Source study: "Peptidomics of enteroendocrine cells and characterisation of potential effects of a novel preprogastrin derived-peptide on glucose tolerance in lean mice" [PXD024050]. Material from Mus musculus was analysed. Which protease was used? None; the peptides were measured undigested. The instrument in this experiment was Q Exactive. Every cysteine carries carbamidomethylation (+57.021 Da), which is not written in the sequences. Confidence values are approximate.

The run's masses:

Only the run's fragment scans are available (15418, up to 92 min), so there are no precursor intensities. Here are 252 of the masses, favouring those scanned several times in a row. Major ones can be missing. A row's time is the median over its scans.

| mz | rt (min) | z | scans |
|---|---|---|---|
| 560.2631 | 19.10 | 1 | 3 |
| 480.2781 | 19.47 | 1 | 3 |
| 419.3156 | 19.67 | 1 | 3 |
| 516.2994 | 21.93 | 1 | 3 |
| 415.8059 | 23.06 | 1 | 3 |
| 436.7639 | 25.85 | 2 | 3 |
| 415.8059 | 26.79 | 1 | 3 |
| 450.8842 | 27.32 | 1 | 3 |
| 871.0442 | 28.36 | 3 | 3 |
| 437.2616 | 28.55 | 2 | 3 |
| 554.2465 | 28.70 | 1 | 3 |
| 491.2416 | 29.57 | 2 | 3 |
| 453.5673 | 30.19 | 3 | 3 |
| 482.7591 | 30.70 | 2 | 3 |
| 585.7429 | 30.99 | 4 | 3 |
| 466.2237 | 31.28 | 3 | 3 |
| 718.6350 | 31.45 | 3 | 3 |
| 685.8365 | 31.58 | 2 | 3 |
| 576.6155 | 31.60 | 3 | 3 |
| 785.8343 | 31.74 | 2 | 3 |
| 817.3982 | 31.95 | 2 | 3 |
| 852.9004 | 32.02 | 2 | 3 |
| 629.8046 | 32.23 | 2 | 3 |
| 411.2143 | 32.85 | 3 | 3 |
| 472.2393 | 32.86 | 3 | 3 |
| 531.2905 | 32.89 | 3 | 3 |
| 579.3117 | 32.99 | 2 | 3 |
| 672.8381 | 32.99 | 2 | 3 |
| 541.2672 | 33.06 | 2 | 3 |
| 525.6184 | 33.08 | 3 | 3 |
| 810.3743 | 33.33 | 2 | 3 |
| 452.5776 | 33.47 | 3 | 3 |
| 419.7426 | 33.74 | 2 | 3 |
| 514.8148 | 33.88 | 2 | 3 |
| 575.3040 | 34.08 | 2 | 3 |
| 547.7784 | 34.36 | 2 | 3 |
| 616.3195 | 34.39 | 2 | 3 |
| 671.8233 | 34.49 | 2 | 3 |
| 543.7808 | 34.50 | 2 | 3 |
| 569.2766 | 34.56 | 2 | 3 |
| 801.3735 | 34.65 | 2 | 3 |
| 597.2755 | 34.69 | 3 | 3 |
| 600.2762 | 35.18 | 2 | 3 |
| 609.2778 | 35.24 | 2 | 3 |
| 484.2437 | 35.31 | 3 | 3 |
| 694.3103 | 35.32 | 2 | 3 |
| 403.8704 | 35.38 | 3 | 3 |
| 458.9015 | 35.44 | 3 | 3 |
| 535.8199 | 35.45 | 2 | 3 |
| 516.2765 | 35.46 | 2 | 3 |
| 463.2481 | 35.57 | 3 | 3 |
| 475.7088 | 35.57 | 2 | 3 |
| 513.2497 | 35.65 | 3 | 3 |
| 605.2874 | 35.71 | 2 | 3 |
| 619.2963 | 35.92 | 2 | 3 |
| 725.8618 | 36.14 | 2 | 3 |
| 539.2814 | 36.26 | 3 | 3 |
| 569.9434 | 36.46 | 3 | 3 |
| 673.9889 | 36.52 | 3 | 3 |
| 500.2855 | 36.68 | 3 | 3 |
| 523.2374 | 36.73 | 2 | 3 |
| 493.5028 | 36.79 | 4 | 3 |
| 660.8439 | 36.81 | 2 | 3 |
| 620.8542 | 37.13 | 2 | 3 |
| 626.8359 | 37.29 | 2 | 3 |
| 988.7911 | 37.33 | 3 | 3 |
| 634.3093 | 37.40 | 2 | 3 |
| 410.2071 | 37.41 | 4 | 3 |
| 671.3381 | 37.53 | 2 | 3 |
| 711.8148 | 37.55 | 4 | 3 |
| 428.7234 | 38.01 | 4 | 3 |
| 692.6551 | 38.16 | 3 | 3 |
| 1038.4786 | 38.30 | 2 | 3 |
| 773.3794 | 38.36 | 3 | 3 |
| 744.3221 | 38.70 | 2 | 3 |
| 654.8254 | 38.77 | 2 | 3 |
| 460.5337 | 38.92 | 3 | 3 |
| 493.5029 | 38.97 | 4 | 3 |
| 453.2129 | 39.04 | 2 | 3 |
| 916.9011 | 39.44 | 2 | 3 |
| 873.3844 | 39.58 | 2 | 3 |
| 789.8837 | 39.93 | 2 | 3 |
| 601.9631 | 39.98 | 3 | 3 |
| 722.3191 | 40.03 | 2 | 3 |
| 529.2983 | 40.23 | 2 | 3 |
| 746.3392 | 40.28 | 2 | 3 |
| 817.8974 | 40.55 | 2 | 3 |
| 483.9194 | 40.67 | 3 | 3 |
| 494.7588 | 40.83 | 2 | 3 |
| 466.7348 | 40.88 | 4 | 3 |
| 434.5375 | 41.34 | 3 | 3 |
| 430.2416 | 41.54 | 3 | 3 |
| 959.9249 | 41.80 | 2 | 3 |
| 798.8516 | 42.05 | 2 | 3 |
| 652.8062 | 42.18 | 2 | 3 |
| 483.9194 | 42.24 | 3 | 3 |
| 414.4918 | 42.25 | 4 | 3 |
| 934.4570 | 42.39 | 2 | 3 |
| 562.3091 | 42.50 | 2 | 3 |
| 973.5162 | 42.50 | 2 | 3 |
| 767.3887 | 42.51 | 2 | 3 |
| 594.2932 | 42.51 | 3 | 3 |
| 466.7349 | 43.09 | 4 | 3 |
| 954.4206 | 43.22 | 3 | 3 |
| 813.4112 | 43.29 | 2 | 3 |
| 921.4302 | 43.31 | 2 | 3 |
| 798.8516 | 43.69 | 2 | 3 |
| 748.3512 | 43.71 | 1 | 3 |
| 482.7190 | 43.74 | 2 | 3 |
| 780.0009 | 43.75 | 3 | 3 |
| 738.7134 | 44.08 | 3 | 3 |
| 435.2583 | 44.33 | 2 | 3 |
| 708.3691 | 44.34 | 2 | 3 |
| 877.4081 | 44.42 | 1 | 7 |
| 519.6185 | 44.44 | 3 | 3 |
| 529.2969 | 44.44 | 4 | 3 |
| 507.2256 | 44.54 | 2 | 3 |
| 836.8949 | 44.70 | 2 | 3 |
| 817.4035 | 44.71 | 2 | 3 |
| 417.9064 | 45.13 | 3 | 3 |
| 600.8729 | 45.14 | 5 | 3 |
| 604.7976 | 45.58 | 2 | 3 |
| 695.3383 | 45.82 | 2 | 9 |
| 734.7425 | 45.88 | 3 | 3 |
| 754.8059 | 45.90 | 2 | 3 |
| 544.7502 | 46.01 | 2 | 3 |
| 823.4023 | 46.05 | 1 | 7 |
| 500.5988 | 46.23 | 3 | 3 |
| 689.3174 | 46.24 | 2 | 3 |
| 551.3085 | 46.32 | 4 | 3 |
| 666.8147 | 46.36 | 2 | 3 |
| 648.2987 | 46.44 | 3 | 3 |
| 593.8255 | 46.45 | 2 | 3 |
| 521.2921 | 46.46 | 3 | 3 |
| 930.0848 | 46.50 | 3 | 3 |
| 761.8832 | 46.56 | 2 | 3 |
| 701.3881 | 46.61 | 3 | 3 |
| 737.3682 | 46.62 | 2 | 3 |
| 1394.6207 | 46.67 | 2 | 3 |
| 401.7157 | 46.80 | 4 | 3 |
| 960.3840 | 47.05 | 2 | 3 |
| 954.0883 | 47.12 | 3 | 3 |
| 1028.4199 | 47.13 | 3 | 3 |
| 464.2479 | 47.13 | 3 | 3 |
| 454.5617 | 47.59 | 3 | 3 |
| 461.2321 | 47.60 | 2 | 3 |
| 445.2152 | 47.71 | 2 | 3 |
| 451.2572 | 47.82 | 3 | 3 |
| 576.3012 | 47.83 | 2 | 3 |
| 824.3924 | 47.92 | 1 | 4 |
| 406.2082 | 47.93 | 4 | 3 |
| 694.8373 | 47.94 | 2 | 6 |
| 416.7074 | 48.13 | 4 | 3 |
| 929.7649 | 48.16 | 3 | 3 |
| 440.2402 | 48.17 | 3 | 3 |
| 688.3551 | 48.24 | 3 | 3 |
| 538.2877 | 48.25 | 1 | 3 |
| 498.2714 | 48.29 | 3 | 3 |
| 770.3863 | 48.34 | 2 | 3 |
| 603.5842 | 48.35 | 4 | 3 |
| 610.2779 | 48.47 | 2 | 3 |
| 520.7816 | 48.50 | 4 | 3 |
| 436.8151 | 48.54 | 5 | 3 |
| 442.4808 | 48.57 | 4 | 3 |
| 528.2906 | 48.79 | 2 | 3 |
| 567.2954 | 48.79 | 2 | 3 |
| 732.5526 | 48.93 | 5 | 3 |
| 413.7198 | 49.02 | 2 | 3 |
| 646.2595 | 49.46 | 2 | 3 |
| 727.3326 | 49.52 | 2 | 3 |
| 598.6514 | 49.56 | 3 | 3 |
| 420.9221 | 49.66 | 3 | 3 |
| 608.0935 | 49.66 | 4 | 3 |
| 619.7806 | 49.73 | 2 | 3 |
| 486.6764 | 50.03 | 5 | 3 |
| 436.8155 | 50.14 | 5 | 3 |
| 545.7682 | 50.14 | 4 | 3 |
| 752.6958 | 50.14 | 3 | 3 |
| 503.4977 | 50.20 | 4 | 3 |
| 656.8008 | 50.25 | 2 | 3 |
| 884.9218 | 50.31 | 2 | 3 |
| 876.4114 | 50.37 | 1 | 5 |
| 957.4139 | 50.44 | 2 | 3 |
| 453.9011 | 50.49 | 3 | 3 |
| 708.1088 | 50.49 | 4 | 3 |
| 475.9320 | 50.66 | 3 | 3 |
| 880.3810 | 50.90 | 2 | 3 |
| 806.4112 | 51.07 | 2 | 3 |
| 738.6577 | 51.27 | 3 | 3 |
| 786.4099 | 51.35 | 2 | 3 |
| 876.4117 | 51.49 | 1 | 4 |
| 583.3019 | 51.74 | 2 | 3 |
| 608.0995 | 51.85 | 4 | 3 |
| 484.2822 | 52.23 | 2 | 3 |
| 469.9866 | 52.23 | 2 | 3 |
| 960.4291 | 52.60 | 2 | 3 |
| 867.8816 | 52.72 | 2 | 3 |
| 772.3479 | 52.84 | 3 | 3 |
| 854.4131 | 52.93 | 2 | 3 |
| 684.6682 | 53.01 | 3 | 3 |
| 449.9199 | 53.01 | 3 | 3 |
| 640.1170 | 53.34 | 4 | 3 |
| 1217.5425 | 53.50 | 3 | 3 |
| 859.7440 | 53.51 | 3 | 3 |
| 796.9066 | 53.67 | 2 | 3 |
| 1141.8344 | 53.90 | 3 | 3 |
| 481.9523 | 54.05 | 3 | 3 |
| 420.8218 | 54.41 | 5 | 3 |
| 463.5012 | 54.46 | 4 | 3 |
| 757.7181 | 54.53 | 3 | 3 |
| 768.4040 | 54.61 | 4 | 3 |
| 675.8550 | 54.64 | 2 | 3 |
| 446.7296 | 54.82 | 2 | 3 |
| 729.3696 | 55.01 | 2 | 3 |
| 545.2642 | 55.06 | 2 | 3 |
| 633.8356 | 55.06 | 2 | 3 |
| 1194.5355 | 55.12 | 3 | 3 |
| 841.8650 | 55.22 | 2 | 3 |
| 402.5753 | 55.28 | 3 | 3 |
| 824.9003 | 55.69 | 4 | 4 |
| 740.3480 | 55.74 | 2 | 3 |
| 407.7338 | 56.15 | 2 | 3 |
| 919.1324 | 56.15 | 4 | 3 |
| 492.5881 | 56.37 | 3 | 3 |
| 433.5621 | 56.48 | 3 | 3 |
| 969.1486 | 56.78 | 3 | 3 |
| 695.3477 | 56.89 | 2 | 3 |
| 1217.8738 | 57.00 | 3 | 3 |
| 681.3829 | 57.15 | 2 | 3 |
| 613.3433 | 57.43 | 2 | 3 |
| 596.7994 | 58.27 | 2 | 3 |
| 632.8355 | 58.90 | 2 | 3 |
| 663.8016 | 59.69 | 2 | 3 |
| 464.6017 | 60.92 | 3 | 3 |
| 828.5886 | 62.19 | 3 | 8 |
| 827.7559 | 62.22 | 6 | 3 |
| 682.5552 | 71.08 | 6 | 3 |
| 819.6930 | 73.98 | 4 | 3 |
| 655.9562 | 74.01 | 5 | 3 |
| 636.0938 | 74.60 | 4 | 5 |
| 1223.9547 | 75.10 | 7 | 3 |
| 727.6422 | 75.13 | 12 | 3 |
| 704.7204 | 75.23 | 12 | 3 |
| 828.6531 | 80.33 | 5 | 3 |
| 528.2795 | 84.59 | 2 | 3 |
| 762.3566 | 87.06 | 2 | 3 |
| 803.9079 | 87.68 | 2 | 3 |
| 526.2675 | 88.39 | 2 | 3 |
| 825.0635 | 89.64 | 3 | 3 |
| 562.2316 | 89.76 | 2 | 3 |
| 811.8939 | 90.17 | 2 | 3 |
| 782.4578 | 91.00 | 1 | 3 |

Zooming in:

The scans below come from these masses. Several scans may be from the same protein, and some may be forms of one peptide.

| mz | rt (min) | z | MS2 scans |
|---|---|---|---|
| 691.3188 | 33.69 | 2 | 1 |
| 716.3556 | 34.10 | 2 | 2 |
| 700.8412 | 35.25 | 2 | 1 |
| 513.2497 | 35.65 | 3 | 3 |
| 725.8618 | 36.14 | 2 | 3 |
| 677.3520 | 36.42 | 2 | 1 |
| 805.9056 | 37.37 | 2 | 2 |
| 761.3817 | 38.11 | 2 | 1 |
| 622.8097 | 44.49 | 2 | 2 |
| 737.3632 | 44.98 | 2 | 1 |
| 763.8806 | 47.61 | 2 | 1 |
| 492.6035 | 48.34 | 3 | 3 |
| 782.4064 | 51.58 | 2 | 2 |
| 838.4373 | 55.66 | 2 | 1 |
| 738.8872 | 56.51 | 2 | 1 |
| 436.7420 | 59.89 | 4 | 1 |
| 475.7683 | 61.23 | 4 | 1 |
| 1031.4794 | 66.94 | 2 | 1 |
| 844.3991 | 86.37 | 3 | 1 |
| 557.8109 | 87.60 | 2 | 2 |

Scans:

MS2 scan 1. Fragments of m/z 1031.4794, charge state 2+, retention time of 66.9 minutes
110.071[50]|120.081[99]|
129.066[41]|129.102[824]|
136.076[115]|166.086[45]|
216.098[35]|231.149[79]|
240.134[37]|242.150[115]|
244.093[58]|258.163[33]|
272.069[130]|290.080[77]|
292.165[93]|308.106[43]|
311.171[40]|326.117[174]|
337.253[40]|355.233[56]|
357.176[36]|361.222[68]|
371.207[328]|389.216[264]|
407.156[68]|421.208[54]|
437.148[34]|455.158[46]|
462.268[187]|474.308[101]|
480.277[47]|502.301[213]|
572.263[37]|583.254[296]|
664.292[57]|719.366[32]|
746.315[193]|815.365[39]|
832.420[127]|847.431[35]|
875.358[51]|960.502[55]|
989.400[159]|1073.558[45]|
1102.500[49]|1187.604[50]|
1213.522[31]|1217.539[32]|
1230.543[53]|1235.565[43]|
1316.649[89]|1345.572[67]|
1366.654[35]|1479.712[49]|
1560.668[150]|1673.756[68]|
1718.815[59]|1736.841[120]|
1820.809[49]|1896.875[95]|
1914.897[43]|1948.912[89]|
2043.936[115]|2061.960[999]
Peptide: [Acetyl]-AKFLSQDQINEYKECF
Posterior probability: 0.99
Protein: Calmodulin-like protein 4 (Calml4, Q91WQ9)
Labelled peaks: [(120.08, "imm. F"), (136.08, "imm. Y"), (166.09, "y1"), (216.10, "int(SQ)"), (242.15, "b2"), (244.09, "int(QD)"), (272.07, "int(EC-H2O)"), (290.08, "int(EC)"), (292.17, "int(YK)"), (308.11, "y2-H2O"), (326.12, "y2"), (357.18, "int(DQI)"), (361.22, "a3"), (371.21, "b3-H2O"), (389.22, "b3"), (407.16, "int(NEY)"), (421.21, "int(EYK)"), (437.15, "y3-H2O"), (455.16, "y3"), (474.31, "a4"), (502.30, "b4"), (583.25, "y4"), (746.32, "y5"), (832.42, "b7"), (875.36, "y6"), (989.40, "y7"), (1073.56, "b9"), (1187.60, "b10"), (1213.52, "y9-NH3"), (1230.54, "y9"), (1316.65, "b11"), (1345.57, "y10"), (1479.71, "b12"), (1560.67, "y12"), (1673.76, "y13"), (1736.84, "b14"), (1820.81, "y14"), (1896.88, "b15"), (1948.91, "y15"), (2061.96, "prec")]

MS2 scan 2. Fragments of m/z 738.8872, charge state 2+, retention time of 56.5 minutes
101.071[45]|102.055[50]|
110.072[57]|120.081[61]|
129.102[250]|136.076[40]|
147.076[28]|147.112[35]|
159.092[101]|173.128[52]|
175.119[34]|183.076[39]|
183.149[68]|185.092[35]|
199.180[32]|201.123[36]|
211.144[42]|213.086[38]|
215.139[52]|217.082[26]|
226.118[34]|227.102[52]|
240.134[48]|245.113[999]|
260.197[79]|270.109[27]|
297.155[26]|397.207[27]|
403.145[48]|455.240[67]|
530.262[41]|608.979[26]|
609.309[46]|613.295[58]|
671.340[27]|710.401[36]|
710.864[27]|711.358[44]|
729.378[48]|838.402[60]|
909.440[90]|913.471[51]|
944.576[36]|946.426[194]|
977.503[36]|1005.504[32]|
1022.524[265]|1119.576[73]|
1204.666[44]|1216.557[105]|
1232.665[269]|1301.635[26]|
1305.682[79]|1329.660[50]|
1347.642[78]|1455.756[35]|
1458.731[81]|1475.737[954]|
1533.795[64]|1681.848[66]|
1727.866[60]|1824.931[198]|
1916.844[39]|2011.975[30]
Peptide: KGSPDQPQALPLPE
Posterior probability: 0.90
Protein: Apolipoprotein A-IV (Apoa4, P06728)
Labelled peaks: [(101.07, "imm. Q"), (102.06, "imm. E"), (227.10, "y2-H2O"), (245.11, "y2"), (297.16, "int(PQA)"), (613.30, "b6"), (838.40, "b8"), (909.44, "b9"), (1005.50, "b10-NH3"), (1022.52, "b10"), (1119.58, "b11"), (1204.67, "a12"), (1232.67, "b12")]

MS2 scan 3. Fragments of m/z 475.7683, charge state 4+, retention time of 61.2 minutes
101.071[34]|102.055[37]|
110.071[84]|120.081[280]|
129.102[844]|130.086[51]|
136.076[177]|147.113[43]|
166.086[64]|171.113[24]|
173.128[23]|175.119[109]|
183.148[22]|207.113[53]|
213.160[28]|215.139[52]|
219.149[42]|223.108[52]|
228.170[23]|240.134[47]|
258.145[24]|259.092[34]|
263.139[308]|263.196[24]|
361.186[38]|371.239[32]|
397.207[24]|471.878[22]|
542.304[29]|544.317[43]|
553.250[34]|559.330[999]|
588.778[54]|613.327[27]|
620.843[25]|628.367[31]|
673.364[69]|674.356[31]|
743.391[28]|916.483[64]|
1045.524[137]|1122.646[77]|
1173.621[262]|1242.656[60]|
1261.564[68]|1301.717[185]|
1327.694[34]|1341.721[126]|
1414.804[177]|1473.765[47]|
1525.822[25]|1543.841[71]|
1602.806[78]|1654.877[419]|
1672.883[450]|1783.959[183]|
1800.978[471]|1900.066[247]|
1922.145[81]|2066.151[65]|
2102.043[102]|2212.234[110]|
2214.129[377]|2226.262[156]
Peptide: VKEEIKKELEDLRDR
Posterior probability: 0.99
Protein: Apolipoprotein A-IV (Apoa4, P06728)
Labelled peaks: [(102.06, "imm. E"), (175.12, "y1"), (228.17, "b2"), (240.13, "int(KE-H2O)"), (258.15, "int(KE)"), (259.09, "int(EE)"), (542.30, "y4-NH3"), (559.33, "y4"), (674.36, "y5"), (916.48, "y7"), (1045.52, "y8"), (1173.62, "y9"), (1301.72, "y10"), (1341.72, "b11"), (1414.80, "y11"), (1525.82, "y12-H2O"), (1543.84, "y12"), (1654.88, "y13-H2O"), (1672.88, "y13"), (1783.96, "y14-NH3"), (1800.98, "y14")]

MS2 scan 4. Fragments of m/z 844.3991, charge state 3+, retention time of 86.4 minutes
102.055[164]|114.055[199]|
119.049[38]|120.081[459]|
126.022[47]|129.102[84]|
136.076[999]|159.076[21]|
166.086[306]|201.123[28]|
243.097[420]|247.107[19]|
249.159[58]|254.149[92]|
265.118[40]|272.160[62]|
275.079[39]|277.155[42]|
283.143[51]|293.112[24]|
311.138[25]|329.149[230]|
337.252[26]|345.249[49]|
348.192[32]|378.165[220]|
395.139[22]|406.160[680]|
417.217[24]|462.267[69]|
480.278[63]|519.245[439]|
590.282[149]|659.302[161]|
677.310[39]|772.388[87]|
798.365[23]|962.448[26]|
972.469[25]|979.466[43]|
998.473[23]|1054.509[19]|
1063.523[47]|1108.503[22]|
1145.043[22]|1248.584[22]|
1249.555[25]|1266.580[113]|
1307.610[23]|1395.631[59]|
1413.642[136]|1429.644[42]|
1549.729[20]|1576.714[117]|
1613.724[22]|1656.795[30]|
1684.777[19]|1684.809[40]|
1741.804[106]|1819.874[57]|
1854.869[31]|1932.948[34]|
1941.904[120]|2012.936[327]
Peptide: [Acetyl]-AEYLASIFGTEKDKVNCSFYF
Posterior probability: 0.99
Protein: Splicing factor U2AF 35 kDa subunit (U2af1, Q9D883) (or a close relative)
Labelled peaks: [(102.06, "imm. E"), (114.06, "b1"), (120.08, "imm. F"), (136.08, "imm. Y"), (159.08, "int(AS)"), (166.09, "y1"), (201.12, "int(SI)"), (243.10, "b2"), (249.16, "int(YL-CO)"), (254.15, "int(LAS-H2O)"), (265.12, "int(EY-CO)"), (272.16, "int(LAS)"), (275.08, "int(NC)"), (277.16, "int(YL)"), (293.11, "int(EY)"), (311.14, "y2-H2O"), (329.15, "y2"), (348.19, "int(YLA)"), (378.17, "a3"), (395.14, "int(CSF)"), (406.16, "b3"), (519.25, "b4"), (590.28, "b5"), (659.30, "b6-H2O"), (677.31, "b6"), (772.39, "b7-H2O"), (962.45, "y16-H2O++"), (1054.51, "y18-H2O++"), (1063.52, "y18++"), (1145.04, "y19++"), (1307.61, "y10"), (1576.71, "y13-H2O"), (1854.87, "y15"), (1941.90, "y16"), (2012.94, "y17")]

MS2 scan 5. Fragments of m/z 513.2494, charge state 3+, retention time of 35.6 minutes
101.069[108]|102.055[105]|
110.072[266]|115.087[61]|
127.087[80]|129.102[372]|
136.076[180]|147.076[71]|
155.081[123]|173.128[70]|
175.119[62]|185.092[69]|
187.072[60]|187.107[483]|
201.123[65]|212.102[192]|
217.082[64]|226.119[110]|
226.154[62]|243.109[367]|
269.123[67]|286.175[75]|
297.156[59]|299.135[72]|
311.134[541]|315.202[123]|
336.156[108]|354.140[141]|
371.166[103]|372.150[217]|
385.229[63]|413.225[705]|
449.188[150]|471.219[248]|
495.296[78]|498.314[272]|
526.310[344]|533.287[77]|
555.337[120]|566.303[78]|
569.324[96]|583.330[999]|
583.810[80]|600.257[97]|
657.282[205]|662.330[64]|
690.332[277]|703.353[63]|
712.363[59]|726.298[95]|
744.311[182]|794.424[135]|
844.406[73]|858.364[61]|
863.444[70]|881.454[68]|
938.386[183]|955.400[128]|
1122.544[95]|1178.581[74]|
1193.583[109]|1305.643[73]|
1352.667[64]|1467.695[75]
Peptide: RQQLGPNSGEVESH
Posterior probability: 0.99
Protein: Apolipoprotein A-IV (Apoa4, P06728)
Labelled peaks: [(101.07, "imm. Q"), (102.06, "imm. E"), (110.07, "imm. H"), (127.09, "int(GP-CO)"), (155.08, "int(GP)"), (187.07, "int(GE)"), (212.10, "int(PN)"), (217.08, "int(ES)"), (243.11, "y2"), (269.12, "int(GPN)"), (299.14, "int(PNS)"), (354.14, "y3-H2O"), (372.15, "y3"), (385.23, "a3"), (413.23, "b3"), (471.22, "y4"), (498.31, "a4"), (526.31, "b4"), (555.34, "a5"), (566.30, "b5-NH3"), (583.33, "b5"), (600.26, "y5"), (657.28, "y6"), (726.30, "y7-H2O"), (744.31, "y7"), (794.42, "b7"), (858.36, "y8"), (863.44, "b8-H2O"), (881.45, "b8"), (938.39, "y9-NH3"), (955.40, "y9")]

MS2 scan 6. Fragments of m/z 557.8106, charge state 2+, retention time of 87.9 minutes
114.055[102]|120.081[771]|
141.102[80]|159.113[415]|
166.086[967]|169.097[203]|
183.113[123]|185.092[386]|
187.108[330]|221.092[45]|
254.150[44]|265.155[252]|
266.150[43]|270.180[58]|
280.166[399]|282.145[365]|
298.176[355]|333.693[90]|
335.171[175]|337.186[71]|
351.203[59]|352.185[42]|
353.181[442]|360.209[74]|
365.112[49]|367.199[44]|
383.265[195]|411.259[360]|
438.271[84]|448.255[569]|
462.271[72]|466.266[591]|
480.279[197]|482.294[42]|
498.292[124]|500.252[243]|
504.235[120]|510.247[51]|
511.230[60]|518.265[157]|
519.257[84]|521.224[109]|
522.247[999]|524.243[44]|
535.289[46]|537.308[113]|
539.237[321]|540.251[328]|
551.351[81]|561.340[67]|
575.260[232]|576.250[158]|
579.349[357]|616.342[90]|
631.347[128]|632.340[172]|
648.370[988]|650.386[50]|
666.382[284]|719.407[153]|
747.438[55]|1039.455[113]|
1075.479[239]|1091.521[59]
Peptide: [Acetyl]-AAPAPSLISVF
Posterior probability: 0.99
Protein: 6-phosphogluconolactonase (Pgls, Q9CQ60)
Labelled peaks: [(114.06, "b1"), (120.08, "imm. F"), (166.09, "y1"), (185.09, "b2"), (254.15, "a3"), (265.16, "y2"), (266.15, "int(PAP)"), (280.17, "int(PSL-H2O)"), (282.15, "b3"), (298.18, "int(PSL)"), (335.17, "b4-H2O"), (337.19, "int(APAP)"), (352.19, "y3"), (353.18, "b4"), (411.26, "int(PSLI)"), (466.27, "int(PAPSL)"), (498.29, "int(PSLIS)"), (519.26, "b6-H2O"), (579.35, "int(PAPSLI)"), (632.34, "b7-H2O")]

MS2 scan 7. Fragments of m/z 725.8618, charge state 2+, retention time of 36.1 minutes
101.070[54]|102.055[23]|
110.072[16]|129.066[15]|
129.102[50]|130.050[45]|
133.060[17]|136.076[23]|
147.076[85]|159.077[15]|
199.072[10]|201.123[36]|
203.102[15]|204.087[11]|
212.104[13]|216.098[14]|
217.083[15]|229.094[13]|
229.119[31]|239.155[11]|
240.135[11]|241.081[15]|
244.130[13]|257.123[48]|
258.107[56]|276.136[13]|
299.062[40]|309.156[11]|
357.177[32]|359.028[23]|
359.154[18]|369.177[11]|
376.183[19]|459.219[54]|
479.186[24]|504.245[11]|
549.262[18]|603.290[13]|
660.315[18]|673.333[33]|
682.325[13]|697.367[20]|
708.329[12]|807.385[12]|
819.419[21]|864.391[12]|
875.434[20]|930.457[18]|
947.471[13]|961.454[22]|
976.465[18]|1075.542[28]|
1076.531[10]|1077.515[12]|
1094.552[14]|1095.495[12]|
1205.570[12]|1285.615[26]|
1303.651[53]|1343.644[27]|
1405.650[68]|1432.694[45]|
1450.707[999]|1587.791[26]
Peptide: VEQFQKTDVTQQ
Posterior probability: 0.99
Protein: Apolipoprotein A-IV (Apoa4, P06728)
Labelled peaks: [(101.07, "imm. Q"), (102.06, "imm. E"), (129.07, "y1-H2O"), (130.05, "y1-NH3"), (147.08, "y1"), (201.12, "a2"), (229.12, "b2"), (257.12, "y2-H2O"), (258.11, "y2-NH3"), (357.18, "b3"), (359.15, "y3-NH3"), (376.18, "y3"), (504.25, "b4"), (603.29, "y10-NH3++"), (819.42, "y7"), (930.46, "y8-NH3"), (947.47, "y8"), (976.47, "b8"), (1075.54, "b9"), (1076.53, "y9-H2O"), (1077.52, "y9-NH3"), (1094.55, "y9"), (1205.57, "y10-NH3"), (1450.71, "prec")]

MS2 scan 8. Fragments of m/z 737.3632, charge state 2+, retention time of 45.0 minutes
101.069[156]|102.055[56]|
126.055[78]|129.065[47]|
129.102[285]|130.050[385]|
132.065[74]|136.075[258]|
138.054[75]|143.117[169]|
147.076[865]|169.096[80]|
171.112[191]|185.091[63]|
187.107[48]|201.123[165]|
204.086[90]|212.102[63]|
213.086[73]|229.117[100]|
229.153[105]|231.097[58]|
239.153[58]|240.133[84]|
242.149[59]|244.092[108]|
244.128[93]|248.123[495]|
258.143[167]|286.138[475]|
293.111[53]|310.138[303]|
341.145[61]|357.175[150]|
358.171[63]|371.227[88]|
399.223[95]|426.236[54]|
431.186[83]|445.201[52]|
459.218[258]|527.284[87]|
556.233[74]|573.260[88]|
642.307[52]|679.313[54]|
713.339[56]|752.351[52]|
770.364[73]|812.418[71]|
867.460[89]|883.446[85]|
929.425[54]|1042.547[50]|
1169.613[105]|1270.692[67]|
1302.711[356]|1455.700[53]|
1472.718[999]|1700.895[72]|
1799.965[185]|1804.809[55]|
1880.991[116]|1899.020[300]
Peptide: AVDLQDQINTQTQ
Posterior probability: 0.99
Protein: Apolipoprotein A-IV (Apoa4, P06728)
Labelled peaks: [(101.07, "imm. Q"), (129.07, "y1-H2O"), (130.05, "y1-NH3"), (143.12, "a2"), (147.08, "y1"), (171.11, "b2"), (231.10, "y2-NH3"), (248.12, "y2"), (258.14, "a3"), (286.14, "b3"), (357.18, "int(DLQ)"), (358.17, "y3-H2O"), (371.23, "a4"), (399.22, "b4"), (445.20, "int(NTQT)"), (459.22, "y4-H2O"), (527.28, "b5"), (573.26, "y5-H2O"), (642.31, "b6"), (752.35, "b7-H2O"), (770.36, "b7"), (883.45, "b8"), (929.43, "y8-H2O")]

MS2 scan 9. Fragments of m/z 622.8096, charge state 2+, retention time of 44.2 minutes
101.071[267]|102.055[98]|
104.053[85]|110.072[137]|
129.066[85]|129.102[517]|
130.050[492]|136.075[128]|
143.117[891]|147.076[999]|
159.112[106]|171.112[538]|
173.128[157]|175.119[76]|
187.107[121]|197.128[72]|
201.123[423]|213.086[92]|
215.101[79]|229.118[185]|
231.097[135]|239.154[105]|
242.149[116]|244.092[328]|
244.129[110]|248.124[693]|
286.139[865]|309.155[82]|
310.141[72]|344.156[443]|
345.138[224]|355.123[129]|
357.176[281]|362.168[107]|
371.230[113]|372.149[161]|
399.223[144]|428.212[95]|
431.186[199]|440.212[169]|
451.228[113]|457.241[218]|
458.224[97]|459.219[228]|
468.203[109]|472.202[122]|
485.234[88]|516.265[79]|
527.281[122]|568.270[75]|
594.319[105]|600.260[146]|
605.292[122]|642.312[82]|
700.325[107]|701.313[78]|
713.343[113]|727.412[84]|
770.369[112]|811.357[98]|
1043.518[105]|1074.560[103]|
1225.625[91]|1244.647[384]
Compared with scan 8, this peptide measures about 229.11 Da lighter. The peaks in common include scan 8's b2, b3, b4, b5, b6, b7, y1 and y2.
Peptide: AVDLQDQINTQ
Posterior probability: 0.99
Protein: Apolipoprotein A-IV (Apoa4, P06728)
Labelled peaks: [(101.07, "imm. Q"), (129.07, "y1-H2O"), (130.05, "y1-NH3"), (143.12, "a2"), (147.08, "y1"), (171.11, "b2"), (187.11, "int(VD-CO)"), (201.12, "int(DL-CO)"), (215.10, "int(VD)"), (229.12, "int(DL)"), (231.10, "y2-NH3"), (242.15, "int(LQ)"), (244.09, "int(QD)"), (248.12, "y2"), (286.14, "b3"), (344.16, "y3-H2O"), (345.14, "y3-NH3"), (357.18, "int(DLQ)"), (362.17, "y3"), (371.23, "a4"), (372.15, "int(QDQ)"), (399.22, "b4"), (457.24, "y4-H2O"), (458.22, "y4-NH3"), (472.20, "int(DLQD)"), (485.23, "int(LQDQ)"), (527.28, "b5"), (642.31, "b6"), (700.33, "y6-H2O"), (701.31, "y6-NH3"), (770.37, "b7")]

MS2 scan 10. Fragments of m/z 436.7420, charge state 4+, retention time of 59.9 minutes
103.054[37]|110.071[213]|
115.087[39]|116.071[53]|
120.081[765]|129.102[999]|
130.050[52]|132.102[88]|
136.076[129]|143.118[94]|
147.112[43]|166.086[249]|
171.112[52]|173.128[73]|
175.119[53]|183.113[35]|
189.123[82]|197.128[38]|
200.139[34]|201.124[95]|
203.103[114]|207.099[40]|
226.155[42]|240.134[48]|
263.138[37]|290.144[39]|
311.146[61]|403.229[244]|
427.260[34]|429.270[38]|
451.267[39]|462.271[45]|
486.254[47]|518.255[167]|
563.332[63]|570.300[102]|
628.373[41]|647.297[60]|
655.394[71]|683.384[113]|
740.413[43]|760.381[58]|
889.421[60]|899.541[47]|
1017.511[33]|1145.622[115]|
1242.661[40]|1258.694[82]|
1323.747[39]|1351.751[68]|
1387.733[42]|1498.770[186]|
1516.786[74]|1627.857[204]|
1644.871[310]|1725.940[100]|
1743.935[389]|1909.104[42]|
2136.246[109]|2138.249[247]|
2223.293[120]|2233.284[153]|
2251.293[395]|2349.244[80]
Compared with scan 3, this peptide measures about 156.11 Da lighter. Moved by the same mass: that scan's y4 to 403.23 (y3 here), y5 to 518.26 (y4 here), y7 to 760.38 (y6 here), y8 to 889.42 (y7 here), y9 to 1017.51 (y8 here).
Peptide: VKEEIKKELEDLRD
Posterior probability: 0.99
Protein: Apolipoprotein A-IV (Apoa4, P06728)
Labelled peaks: [(290.14, "y2"), (403.23, "y3"), (486.25, "b4"), (518.26, "y4"), (647.30, "y5"), (760.38, "y6"), (889.42, "y7"), (1017.51, "y8"), (1145.62, "y9"), (1258.69, "y10"), (1387.73, "y11"), (1498.77, "y12-H2O"), (1516.79, "y12"), (1627.86, "y13-NH3"), (1644.87, "y13"), (1743.94, "prec")]

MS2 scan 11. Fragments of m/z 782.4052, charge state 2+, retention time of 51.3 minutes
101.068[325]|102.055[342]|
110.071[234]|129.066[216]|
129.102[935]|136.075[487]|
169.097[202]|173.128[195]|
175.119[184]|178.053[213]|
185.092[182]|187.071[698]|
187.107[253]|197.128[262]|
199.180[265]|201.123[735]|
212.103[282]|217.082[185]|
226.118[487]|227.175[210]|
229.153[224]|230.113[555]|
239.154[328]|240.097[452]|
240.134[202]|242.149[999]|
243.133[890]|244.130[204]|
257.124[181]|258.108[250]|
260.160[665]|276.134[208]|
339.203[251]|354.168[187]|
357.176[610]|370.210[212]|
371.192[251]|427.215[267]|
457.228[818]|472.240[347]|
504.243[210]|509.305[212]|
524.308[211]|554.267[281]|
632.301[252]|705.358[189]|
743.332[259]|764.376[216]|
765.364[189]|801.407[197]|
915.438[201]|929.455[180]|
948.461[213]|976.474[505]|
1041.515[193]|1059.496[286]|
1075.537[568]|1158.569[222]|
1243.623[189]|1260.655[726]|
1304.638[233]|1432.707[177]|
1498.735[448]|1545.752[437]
Relative to scan 7, this peptide measures about 113.09 Da heavier. Recurring here: that scan's b3, b4, b8 and b9. Moved by the same mass: that scan's y1 to 260.16 (y2 here).
Peptide: VEQFQKTDVTQQL
Posterior probability: 0.99
Protein: Apolipoprotein A-IV (Apoa4, P06728)
Labelled peaks: [(102.06, "imm. E"), (201.12, "a2"), (242.15, "y2-H2O"), (243.13, "y2-NH3"), (260.16, "y2"), (357.18, "b3"), (370.21, "y3-H2O"), (371.19, "y3-NH3"), (472.24, "y4-NH3"), (504.24, "b4"), (632.30, "b5"), (976.47, "b8"), (1075.54, "b9"), (1158.57, "b10-H2O"), (1304.64, "b11"), (1432.71, "b12")]

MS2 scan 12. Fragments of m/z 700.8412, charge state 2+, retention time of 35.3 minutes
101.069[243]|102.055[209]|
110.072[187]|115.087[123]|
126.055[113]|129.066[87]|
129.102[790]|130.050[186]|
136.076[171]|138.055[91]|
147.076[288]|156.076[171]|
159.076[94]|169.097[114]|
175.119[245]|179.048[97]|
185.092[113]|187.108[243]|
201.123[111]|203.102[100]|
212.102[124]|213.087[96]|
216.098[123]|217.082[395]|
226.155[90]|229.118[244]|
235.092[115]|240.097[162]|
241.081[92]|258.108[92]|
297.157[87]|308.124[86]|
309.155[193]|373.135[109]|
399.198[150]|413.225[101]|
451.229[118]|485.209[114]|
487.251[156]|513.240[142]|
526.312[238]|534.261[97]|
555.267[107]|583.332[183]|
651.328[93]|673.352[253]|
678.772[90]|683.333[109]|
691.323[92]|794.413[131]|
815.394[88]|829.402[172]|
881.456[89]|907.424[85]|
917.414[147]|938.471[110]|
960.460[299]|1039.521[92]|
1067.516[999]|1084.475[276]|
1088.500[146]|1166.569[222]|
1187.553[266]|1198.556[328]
Against scan 5, this peptide measures about 137.06 Da lighter. The peaks in common include that scan's b3, b4, b5, b7 and b8. Moved by the same mass: scan 5's y3 to 235.09 (y2 here).
Peptide: RQQLGPNSGEVES
Posterior probability: 0.99
Protein: Apolipoprotein A-IV (Apoa4, P06728)
Labelled peaks: [(101.07, "imm. Q"), (102.06, "imm. E"), (217.08, "y2-H2O"), (235.09, "y2"), (413.23, "b3"), (526.31, "b4"), (534.26, "b10++"), (583.33, "b5"), (794.41, "b7"), (881.46, "b8"), (938.47, "b9"), (1039.52, "a10"), (1067.52, "b10"), (1166.57, "b11")]

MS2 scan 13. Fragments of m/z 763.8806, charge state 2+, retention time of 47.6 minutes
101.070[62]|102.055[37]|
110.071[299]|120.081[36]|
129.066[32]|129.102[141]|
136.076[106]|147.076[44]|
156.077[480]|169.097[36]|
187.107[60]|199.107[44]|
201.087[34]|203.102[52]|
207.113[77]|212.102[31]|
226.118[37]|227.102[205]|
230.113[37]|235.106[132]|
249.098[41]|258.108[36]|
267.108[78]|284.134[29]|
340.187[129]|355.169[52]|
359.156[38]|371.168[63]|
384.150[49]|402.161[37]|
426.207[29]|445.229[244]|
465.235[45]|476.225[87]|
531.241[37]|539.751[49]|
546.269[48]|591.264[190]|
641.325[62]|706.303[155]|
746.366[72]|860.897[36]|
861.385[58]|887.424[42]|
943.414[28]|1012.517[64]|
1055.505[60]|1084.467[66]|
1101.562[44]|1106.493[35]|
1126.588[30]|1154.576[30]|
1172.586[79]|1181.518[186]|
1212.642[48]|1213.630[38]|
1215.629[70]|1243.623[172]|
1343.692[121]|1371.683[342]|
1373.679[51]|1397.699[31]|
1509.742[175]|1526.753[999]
Peptide: [Acetyl]-SGQSLTDRITAAQH
Posterior probability: 0.99
Protein: Phosphatidylinositol-binding clathrin assembly protein (Picalm, Q7M6Y3)
Labelled peaks: [(101.07, "imm. Q"), (102.06, "a1"), (110.07, "imm. H"), (156.08, "y1"), (267.11, "y2-NH3"), (284.13, "y2"), (355.17, "y3"), (384.15, "b4-H2O"), (402.16, "b4"), (426.21, "y4"), (887.42, "b8"), (1012.52, "y9"), (1101.56, "b10"), (1154.58, "b11-H2O"), (1172.59, "b11"), (1212.64, "y11"), (1215.63, "a12"), (1243.62, "b12"), (1343.69, "a13"), (1371.68, "b13"), (1397.70, "y13"), (1526.75, "prec")]

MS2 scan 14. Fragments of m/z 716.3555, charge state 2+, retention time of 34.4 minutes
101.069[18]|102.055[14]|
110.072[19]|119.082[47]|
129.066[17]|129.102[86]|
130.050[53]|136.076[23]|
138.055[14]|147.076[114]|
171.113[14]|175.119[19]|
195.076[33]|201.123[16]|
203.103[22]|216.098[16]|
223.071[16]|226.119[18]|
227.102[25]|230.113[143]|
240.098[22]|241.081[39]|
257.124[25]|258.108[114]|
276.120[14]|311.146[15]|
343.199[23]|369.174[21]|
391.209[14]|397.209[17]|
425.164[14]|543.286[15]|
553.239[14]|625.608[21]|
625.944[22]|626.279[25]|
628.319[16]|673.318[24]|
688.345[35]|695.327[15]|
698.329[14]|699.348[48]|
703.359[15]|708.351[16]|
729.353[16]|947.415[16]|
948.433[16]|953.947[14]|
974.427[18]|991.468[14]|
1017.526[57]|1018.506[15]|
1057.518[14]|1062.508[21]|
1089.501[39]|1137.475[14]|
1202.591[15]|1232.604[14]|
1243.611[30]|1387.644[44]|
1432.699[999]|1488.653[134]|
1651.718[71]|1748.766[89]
Peptide: TQLSNNAKEAVEQ
Posterior probability: 0.99
Protein: Apolipoprotein A-IV (Apoa4, P06728)
Labelled peaks: [(102.06, "imm. E"), (129.07, "y1-H2O"), (130.05, "y1-NH3"), (147.08, "y1"), (230.11, "b2"), (258.11, "y2-H2O"), (276.12, "y2"), (343.20, "b3"), (703.36, "y6"), (729.35, "b7"), (1057.52, "b10"), (1089.50, "y10"), (1202.59, "y11")]

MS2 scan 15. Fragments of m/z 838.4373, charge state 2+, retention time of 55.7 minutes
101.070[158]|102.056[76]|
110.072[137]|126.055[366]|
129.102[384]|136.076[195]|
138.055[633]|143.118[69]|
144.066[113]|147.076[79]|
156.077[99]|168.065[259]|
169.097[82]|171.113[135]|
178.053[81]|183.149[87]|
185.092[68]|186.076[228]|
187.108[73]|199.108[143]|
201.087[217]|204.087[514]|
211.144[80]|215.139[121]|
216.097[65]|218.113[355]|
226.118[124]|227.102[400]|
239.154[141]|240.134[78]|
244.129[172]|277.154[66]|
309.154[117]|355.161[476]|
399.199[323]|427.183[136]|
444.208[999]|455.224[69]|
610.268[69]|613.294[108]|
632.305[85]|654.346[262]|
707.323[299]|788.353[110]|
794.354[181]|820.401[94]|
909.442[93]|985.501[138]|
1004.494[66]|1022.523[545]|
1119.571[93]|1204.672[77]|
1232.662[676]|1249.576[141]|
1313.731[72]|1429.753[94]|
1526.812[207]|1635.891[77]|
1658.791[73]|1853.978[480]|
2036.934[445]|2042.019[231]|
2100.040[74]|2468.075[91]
Compared with scan 2, the neutral mass is about 199.10 Da heavier. The peaks in common include that scan's b6, b9, b10, b11 and b12. Shifted by that mass: that scan's y2 to 444.21 (y4 here).
Peptide: KGSPDQPQALPLPEQA
Posterior probability: 0.90
Protein: Apolipoprotein A-IV (Apoa4, P06728)
Labelled peaks: [(101.07, "imm. Q"), (102.06, "imm. E"), (169.10, "b2-NH3"), (201.09, "y2-NH3"), (218.11, "y2"), (355.16, "int(PEQ)"), (427.18, "y4-NH3"), (444.21, "y4"), (455.22, "b9++"), (613.29, "b6"), (654.35, "y6"), (820.40, "b8-H2O"), (909.44, "b9"), (1022.52, "b10"), (1119.57, "b11"), (1204.67, "a12"), (1232.66, "b12")]

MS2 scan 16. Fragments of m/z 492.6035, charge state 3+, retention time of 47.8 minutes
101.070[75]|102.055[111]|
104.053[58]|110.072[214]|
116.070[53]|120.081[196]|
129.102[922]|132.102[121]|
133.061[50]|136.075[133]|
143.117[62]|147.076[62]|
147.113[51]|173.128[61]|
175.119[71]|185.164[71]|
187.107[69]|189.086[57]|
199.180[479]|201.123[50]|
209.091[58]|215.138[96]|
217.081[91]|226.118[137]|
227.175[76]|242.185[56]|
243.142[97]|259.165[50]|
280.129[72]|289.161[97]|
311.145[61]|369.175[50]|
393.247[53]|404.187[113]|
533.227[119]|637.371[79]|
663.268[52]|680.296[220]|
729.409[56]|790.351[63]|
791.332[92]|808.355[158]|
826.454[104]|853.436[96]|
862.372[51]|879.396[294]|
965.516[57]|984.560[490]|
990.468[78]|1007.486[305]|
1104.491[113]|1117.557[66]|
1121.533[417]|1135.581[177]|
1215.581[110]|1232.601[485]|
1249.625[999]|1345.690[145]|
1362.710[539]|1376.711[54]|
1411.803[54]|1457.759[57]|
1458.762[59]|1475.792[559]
Peptide: LLKNKAQFEDRN
Posterior probability: 0.99
Protein: Protein dpy-30 homolog (Dpy30, Q99LT0)
Labelled peaks: [(101.07, "imm. Q"), (102.06, "imm. E"), (120.08, "imm. F"), (133.06, "y1"), (199.18, "a2"), (227.18, "b2"), (242.19, "int(LK)"), (289.16, "y2"), (404.19, "y3"), (533.23, "y4"), (663.27, "y5-NH3"), (680.30, "y5"), (790.35, "y6-H2O"), (791.33, "y6-NH3"), (808.36, "y6"), (862.37, "y7-NH3"), (879.40, "y7"), (990.47, "y8-NH3"), (1007.49, "y8"), (1121.53, "y9"), (1232.60, "y10-NH3"), (1249.63, "y10"), (1345.69, "y11-NH3"), (1362.71, "y11"), (1475.79, "prec")]

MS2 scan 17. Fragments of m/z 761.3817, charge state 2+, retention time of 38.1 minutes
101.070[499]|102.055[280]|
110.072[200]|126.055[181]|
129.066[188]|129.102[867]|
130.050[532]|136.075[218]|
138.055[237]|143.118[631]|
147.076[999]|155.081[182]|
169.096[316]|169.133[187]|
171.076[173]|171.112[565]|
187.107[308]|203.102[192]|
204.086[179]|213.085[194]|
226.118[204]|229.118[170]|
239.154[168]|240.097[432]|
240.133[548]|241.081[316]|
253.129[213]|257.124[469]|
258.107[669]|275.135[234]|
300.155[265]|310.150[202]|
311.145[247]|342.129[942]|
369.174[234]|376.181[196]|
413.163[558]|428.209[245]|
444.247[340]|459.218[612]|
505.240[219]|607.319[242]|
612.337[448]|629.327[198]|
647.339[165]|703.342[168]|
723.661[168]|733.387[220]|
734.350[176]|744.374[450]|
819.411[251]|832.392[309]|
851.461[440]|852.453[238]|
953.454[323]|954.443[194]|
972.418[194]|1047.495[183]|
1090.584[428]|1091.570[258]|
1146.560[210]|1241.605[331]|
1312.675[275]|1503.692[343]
Relative to scan 7, the neutral mass is about 71.04 Da heavier. Recurring here: scan 7's y1, y3 and y7. Moved by the same mass: scan 7's b2 to 300.16 (b3 here), b3 to 428.21 (b4 here), b8 to 1047.50 (b9 here), b9 to 1146.56 (b10 here).
Peptide: AVEQFQKTDVTQQ
Posterior probability: 0.99
Protein: Apolipoprotein A-IV (Apoa4, P06728)
Labelled peaks: [(101.07, "imm. Q"), (102.06, "imm. E"), (129.07, "y1-H2O"), (130.05, "y1-NH3"), (143.12, "a2"), (147.08, "y1"), (171.11, "b2"), (257.12, "y2-H2O"), (258.11, "y2-NH3"), (275.14, "y2"), (300.16, "b3"), (376.18, "y3"), (428.21, "b4"), (444.25, "int(KTDV)"), (703.34, "b6"), (819.41, "y7"), (1047.50, "b9"), (1146.56, "b10")]

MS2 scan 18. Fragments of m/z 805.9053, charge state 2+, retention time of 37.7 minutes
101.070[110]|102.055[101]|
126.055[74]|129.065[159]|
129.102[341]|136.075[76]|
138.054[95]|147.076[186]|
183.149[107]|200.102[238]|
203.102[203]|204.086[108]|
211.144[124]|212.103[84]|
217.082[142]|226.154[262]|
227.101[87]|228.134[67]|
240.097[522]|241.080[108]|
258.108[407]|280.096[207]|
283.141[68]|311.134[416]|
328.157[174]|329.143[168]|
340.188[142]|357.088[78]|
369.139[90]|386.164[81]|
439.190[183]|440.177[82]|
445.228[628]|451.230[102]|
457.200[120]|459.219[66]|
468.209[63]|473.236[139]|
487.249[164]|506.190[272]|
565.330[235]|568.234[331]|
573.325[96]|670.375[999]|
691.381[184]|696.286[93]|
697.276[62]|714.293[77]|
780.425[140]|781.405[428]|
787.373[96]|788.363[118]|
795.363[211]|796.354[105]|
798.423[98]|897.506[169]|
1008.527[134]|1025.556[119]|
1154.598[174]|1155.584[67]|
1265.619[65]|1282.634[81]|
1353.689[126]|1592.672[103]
Peptide: EQAQEQVQPKPLES
Posterior probability: 0.99
Protein: Apolipoprotein A-IV (Apoa4, P06728)
Labelled peaks: [(101.07, "imm. Q"), (102.06, "a1"), (183.15, "int(PL-CO)"), (200.10, "int(QA)"), (211.14, "int(PL)"), (217.08, "y2-H2O"), (226.15, "int(PK)"), (228.13, "int(QV)"), (240.10, "b2-H2O"), (241.08, "b2-NH3"), (258.11, "b2"), (311.13, "b3-H2O"), (328.16, "int(QAQ)"), (329.14, "b3"), (386.16, "int(QEQ)"), (439.19, "b4-H2O"), (440.18, "b4-NH3"), (445.23, "y4"), (457.20, "b4"), (565.33, "int(PKPLE)"), (568.23, "b5-H2O"), (573.33, "y5"), (670.38, "y6"), (696.29, "b6-H2O"), (697.28, "b6-NH3"), (714.29, "b6"), (780.43, "y7-H2O"), (781.41, "y7-NH3"), (795.36, "b7-H2O"), (796.35, "b7-NH3"), (798.42, "y7"), (897.51, "y8"), (1008.53, "y9-NH3"), (1025.56, "y9"), (1154.60, "y10"), (1265.62, "y11-NH3"), (1282.63, "y11"), (1353.69, "y12")]

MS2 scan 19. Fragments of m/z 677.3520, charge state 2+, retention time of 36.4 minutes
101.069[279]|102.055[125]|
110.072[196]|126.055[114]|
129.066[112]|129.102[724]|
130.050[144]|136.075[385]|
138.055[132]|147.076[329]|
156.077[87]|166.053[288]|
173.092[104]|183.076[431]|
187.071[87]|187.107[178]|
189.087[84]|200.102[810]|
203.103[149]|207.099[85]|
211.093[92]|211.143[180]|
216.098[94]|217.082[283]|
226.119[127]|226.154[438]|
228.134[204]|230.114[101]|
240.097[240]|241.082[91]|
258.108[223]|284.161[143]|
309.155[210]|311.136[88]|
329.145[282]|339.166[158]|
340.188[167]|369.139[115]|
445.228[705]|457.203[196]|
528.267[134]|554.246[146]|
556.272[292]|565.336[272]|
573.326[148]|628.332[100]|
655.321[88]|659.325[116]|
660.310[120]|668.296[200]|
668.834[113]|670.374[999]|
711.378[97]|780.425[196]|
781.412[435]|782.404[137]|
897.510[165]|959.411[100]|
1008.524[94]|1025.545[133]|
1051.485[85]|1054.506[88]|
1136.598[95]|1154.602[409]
Against scan 18, the neutral mass is about 257.11 Da lighter. Shared peaks include scan 18's y4, y5, y6, y8 and y10.
Peptide: AQEQVQPKPLES
Posterior probability: 0.99
Protein: Apolipoprotein A-IV (Apoa4, P06728)
Labelled peaks: [(101.07, "imm. Q"), (102.06, "imm. E"), (183.08, "b2-NH3"), (200.10, "b2"), (211.14, "int(PL)"), (217.08, "y2-H2O"), (226.12, "int(QP)"), (226.15, "int(PK)"), (228.13, "int(QV)"), (230.11, "int(QE-CO)"), (240.10, "int(QE-H2O)"), (258.11, "int(QE)"), (311.14, "b3-H2O"), (329.15, "b3"), (340.19, "int(PLE)"), (445.23, "y4"), (457.20, "b4"), (556.27, "b5"), (565.34, "int(PKPLE)"), (573.33, "y5"), (668.83, "prec-NH3++"), (670.37, "y6"), (780.43, "y7-H2O"), (781.41, "y7-NH3"), (897.51, "y8"), (1008.52, "y9-NH3"), (1136.60, "y10-H2O"), (1154.60, "y10")]

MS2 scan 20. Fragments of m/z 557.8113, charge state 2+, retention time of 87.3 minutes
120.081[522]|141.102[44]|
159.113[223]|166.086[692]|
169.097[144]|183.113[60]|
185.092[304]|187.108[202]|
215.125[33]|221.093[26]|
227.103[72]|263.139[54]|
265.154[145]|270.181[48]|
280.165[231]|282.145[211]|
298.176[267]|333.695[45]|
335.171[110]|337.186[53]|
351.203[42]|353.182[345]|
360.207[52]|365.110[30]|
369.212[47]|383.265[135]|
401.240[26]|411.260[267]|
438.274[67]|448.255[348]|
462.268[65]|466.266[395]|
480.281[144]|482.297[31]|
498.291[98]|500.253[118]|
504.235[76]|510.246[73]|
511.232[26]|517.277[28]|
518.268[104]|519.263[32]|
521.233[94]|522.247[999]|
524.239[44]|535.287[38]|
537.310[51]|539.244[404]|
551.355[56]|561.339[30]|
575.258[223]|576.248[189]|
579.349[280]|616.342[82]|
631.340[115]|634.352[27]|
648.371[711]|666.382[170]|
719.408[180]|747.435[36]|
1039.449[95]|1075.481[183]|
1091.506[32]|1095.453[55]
Same precursor as scan 6. Shared peaks include that scan's b2, b3, b4, y1 and y2.
Peptide: [Acetyl]-AAPAPSLISVF
Posterior probability: 0.90
Protein: 6-phosphogluconolactonase (Pgls, Q9CQ60)
Labelled peaks: [(120.08, "imm. F"), (166.09, "y1"), (185.09, "b2"), (265.15, "y2"), (280.17, "int(PSL-H2O)"), (282.15, "b3"), (298.18, "int(PSL)"), (335.17, "b4-H2O"), (337.19, "int(APAP)"), (353.18, "b4"), (369.21, "int(APSL)"), (401.24, "int(SLIS)"), (411.26, "int(PSLI)"), (466.27, "int(PAPSL)"), (498.29, "int(PSLIS)"), (579.35, "int(PAPSLI)")]

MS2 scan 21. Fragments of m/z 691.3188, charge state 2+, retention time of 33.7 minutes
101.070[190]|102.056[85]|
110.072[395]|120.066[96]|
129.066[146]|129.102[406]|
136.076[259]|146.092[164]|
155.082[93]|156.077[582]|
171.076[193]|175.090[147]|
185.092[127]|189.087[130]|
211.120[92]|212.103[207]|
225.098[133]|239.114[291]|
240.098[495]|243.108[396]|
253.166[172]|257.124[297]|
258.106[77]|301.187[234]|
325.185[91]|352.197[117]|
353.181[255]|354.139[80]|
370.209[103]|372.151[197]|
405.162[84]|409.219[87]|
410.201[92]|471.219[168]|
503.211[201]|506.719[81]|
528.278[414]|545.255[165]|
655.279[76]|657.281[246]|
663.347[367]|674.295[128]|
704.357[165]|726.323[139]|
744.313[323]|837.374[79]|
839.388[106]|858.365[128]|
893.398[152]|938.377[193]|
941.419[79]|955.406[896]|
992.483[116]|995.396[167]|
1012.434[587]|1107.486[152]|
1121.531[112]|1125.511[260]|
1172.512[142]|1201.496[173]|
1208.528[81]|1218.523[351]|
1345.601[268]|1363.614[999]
Against scan 5, the neutral mass is about 156.10 Da lighter. Recurring here: scan 5's y2, y3, y4, y6, y7, y8 and y9. Shifted by that mass: that scan's b3 to 257.12 (b2 here), b4 to 370.21 (b3 here).
Peptide: QQLGPNSGEVESH
Posterior probability: 0.99
Protein: Apolipoprotein A-IV (Apoa4, P06728)
Labelled peaks: [(101.07, "a1"), (102.06, "imm. E"), (110.07, "imm. H"), (155.08, "int(GP)"), (156.08, "y1"), (212.10, "int(PN)"), (225.10, "y2-H2O"), (239.11, "b2-H2O"), (240.10, "b2-NH3"), (243.11, "y2"), (257.12, "b2"), (352.20, "b3-H2O"), (353.18, "b3-NH3"), (354.14, "y3-H2O"), (370.21, "b3"), (372.15, "y3"), (409.22, "b4-H2O"), (410.20, "b4-NH3"), (471.22, "y4"), (506.72, "y10++"), (657.28, "y6"), (744.31, "y7"), (858.37, "y8"), (893.40, "b9-H2O"), (938.38, "y9-NH3"), (955.41, "y9"), (992.48, "b10-H2O"), (995.40, "y10-NH3"), (1012.43, "y10"), (1121.53, "b11-H2O"), (1125.51, "y11")]

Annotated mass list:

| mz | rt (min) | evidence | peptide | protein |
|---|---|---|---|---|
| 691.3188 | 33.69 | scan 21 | QQLGPNSGEVESH | Apoa4 |
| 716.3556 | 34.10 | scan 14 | TQLSNNAKEAVEQ | Apoa4 |
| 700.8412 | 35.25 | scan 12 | RQQLGPNSGEVES | Apoa4 |
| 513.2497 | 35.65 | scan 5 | RQQLGPNSGEVESH | Apoa4 |
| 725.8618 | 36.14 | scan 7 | VEQFQKTDVTQQ | Apoa4 |
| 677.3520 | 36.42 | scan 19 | AQEQVQPKPLES | Apoa4 |
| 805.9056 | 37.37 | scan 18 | EQAQEQVQPKPLES | Apoa4 |
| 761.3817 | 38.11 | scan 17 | AVEQFQKTDVTQQ | Apoa4 |
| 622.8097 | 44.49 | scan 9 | AVDLQDQINTQ | Apoa4 |
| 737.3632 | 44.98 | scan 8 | AVDLQDQINTQTQ | Apoa4 |
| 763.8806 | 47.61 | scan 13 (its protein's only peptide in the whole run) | [Acetyl]-SGQSLTDRITAAQH | Picalm (rests on one peptide) |
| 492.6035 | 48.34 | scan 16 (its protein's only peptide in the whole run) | LLKNKAQFEDRN | Dpy30 (rests on one peptide) |
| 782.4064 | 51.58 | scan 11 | VEQFQKTDVTQQL | Apoa4 |
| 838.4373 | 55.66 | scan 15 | KGSPDQPQALPLPEQA | Apoa4 |
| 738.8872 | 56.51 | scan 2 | KGSPDQPQALPLPE | Apoa4 |
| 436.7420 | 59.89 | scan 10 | VKEEIKKELEDLRD | Apoa4 |
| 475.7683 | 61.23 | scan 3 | VKEEIKKELEDLRDR | Apoa4 |
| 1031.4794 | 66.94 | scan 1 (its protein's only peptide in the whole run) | [Acetyl]-AKFLSQDQINEYKECF | Calml4 (rests on one peptide) |
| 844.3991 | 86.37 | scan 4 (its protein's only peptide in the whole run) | [Acetyl]-AEYLASIFGTEKDKVNCSFYF | U2af1 (or a close relative) (rests on one peptide) |
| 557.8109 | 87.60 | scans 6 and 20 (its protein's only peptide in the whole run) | [Acetyl]-AAPAPSLISVF | Pgls (rests on one peptide) |

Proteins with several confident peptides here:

- Scans 2, 3, 5, 7, 8, 9, 10, 11, 12, 14, 15, 17, 18, 19 and 21: 15 peptides of Apolipoprotein A-IV (Apoa4, P06728). These scans cover residues 36-58, 98-112, 139-151, 326-339, 361-376 and 382-395 of its 395 residues.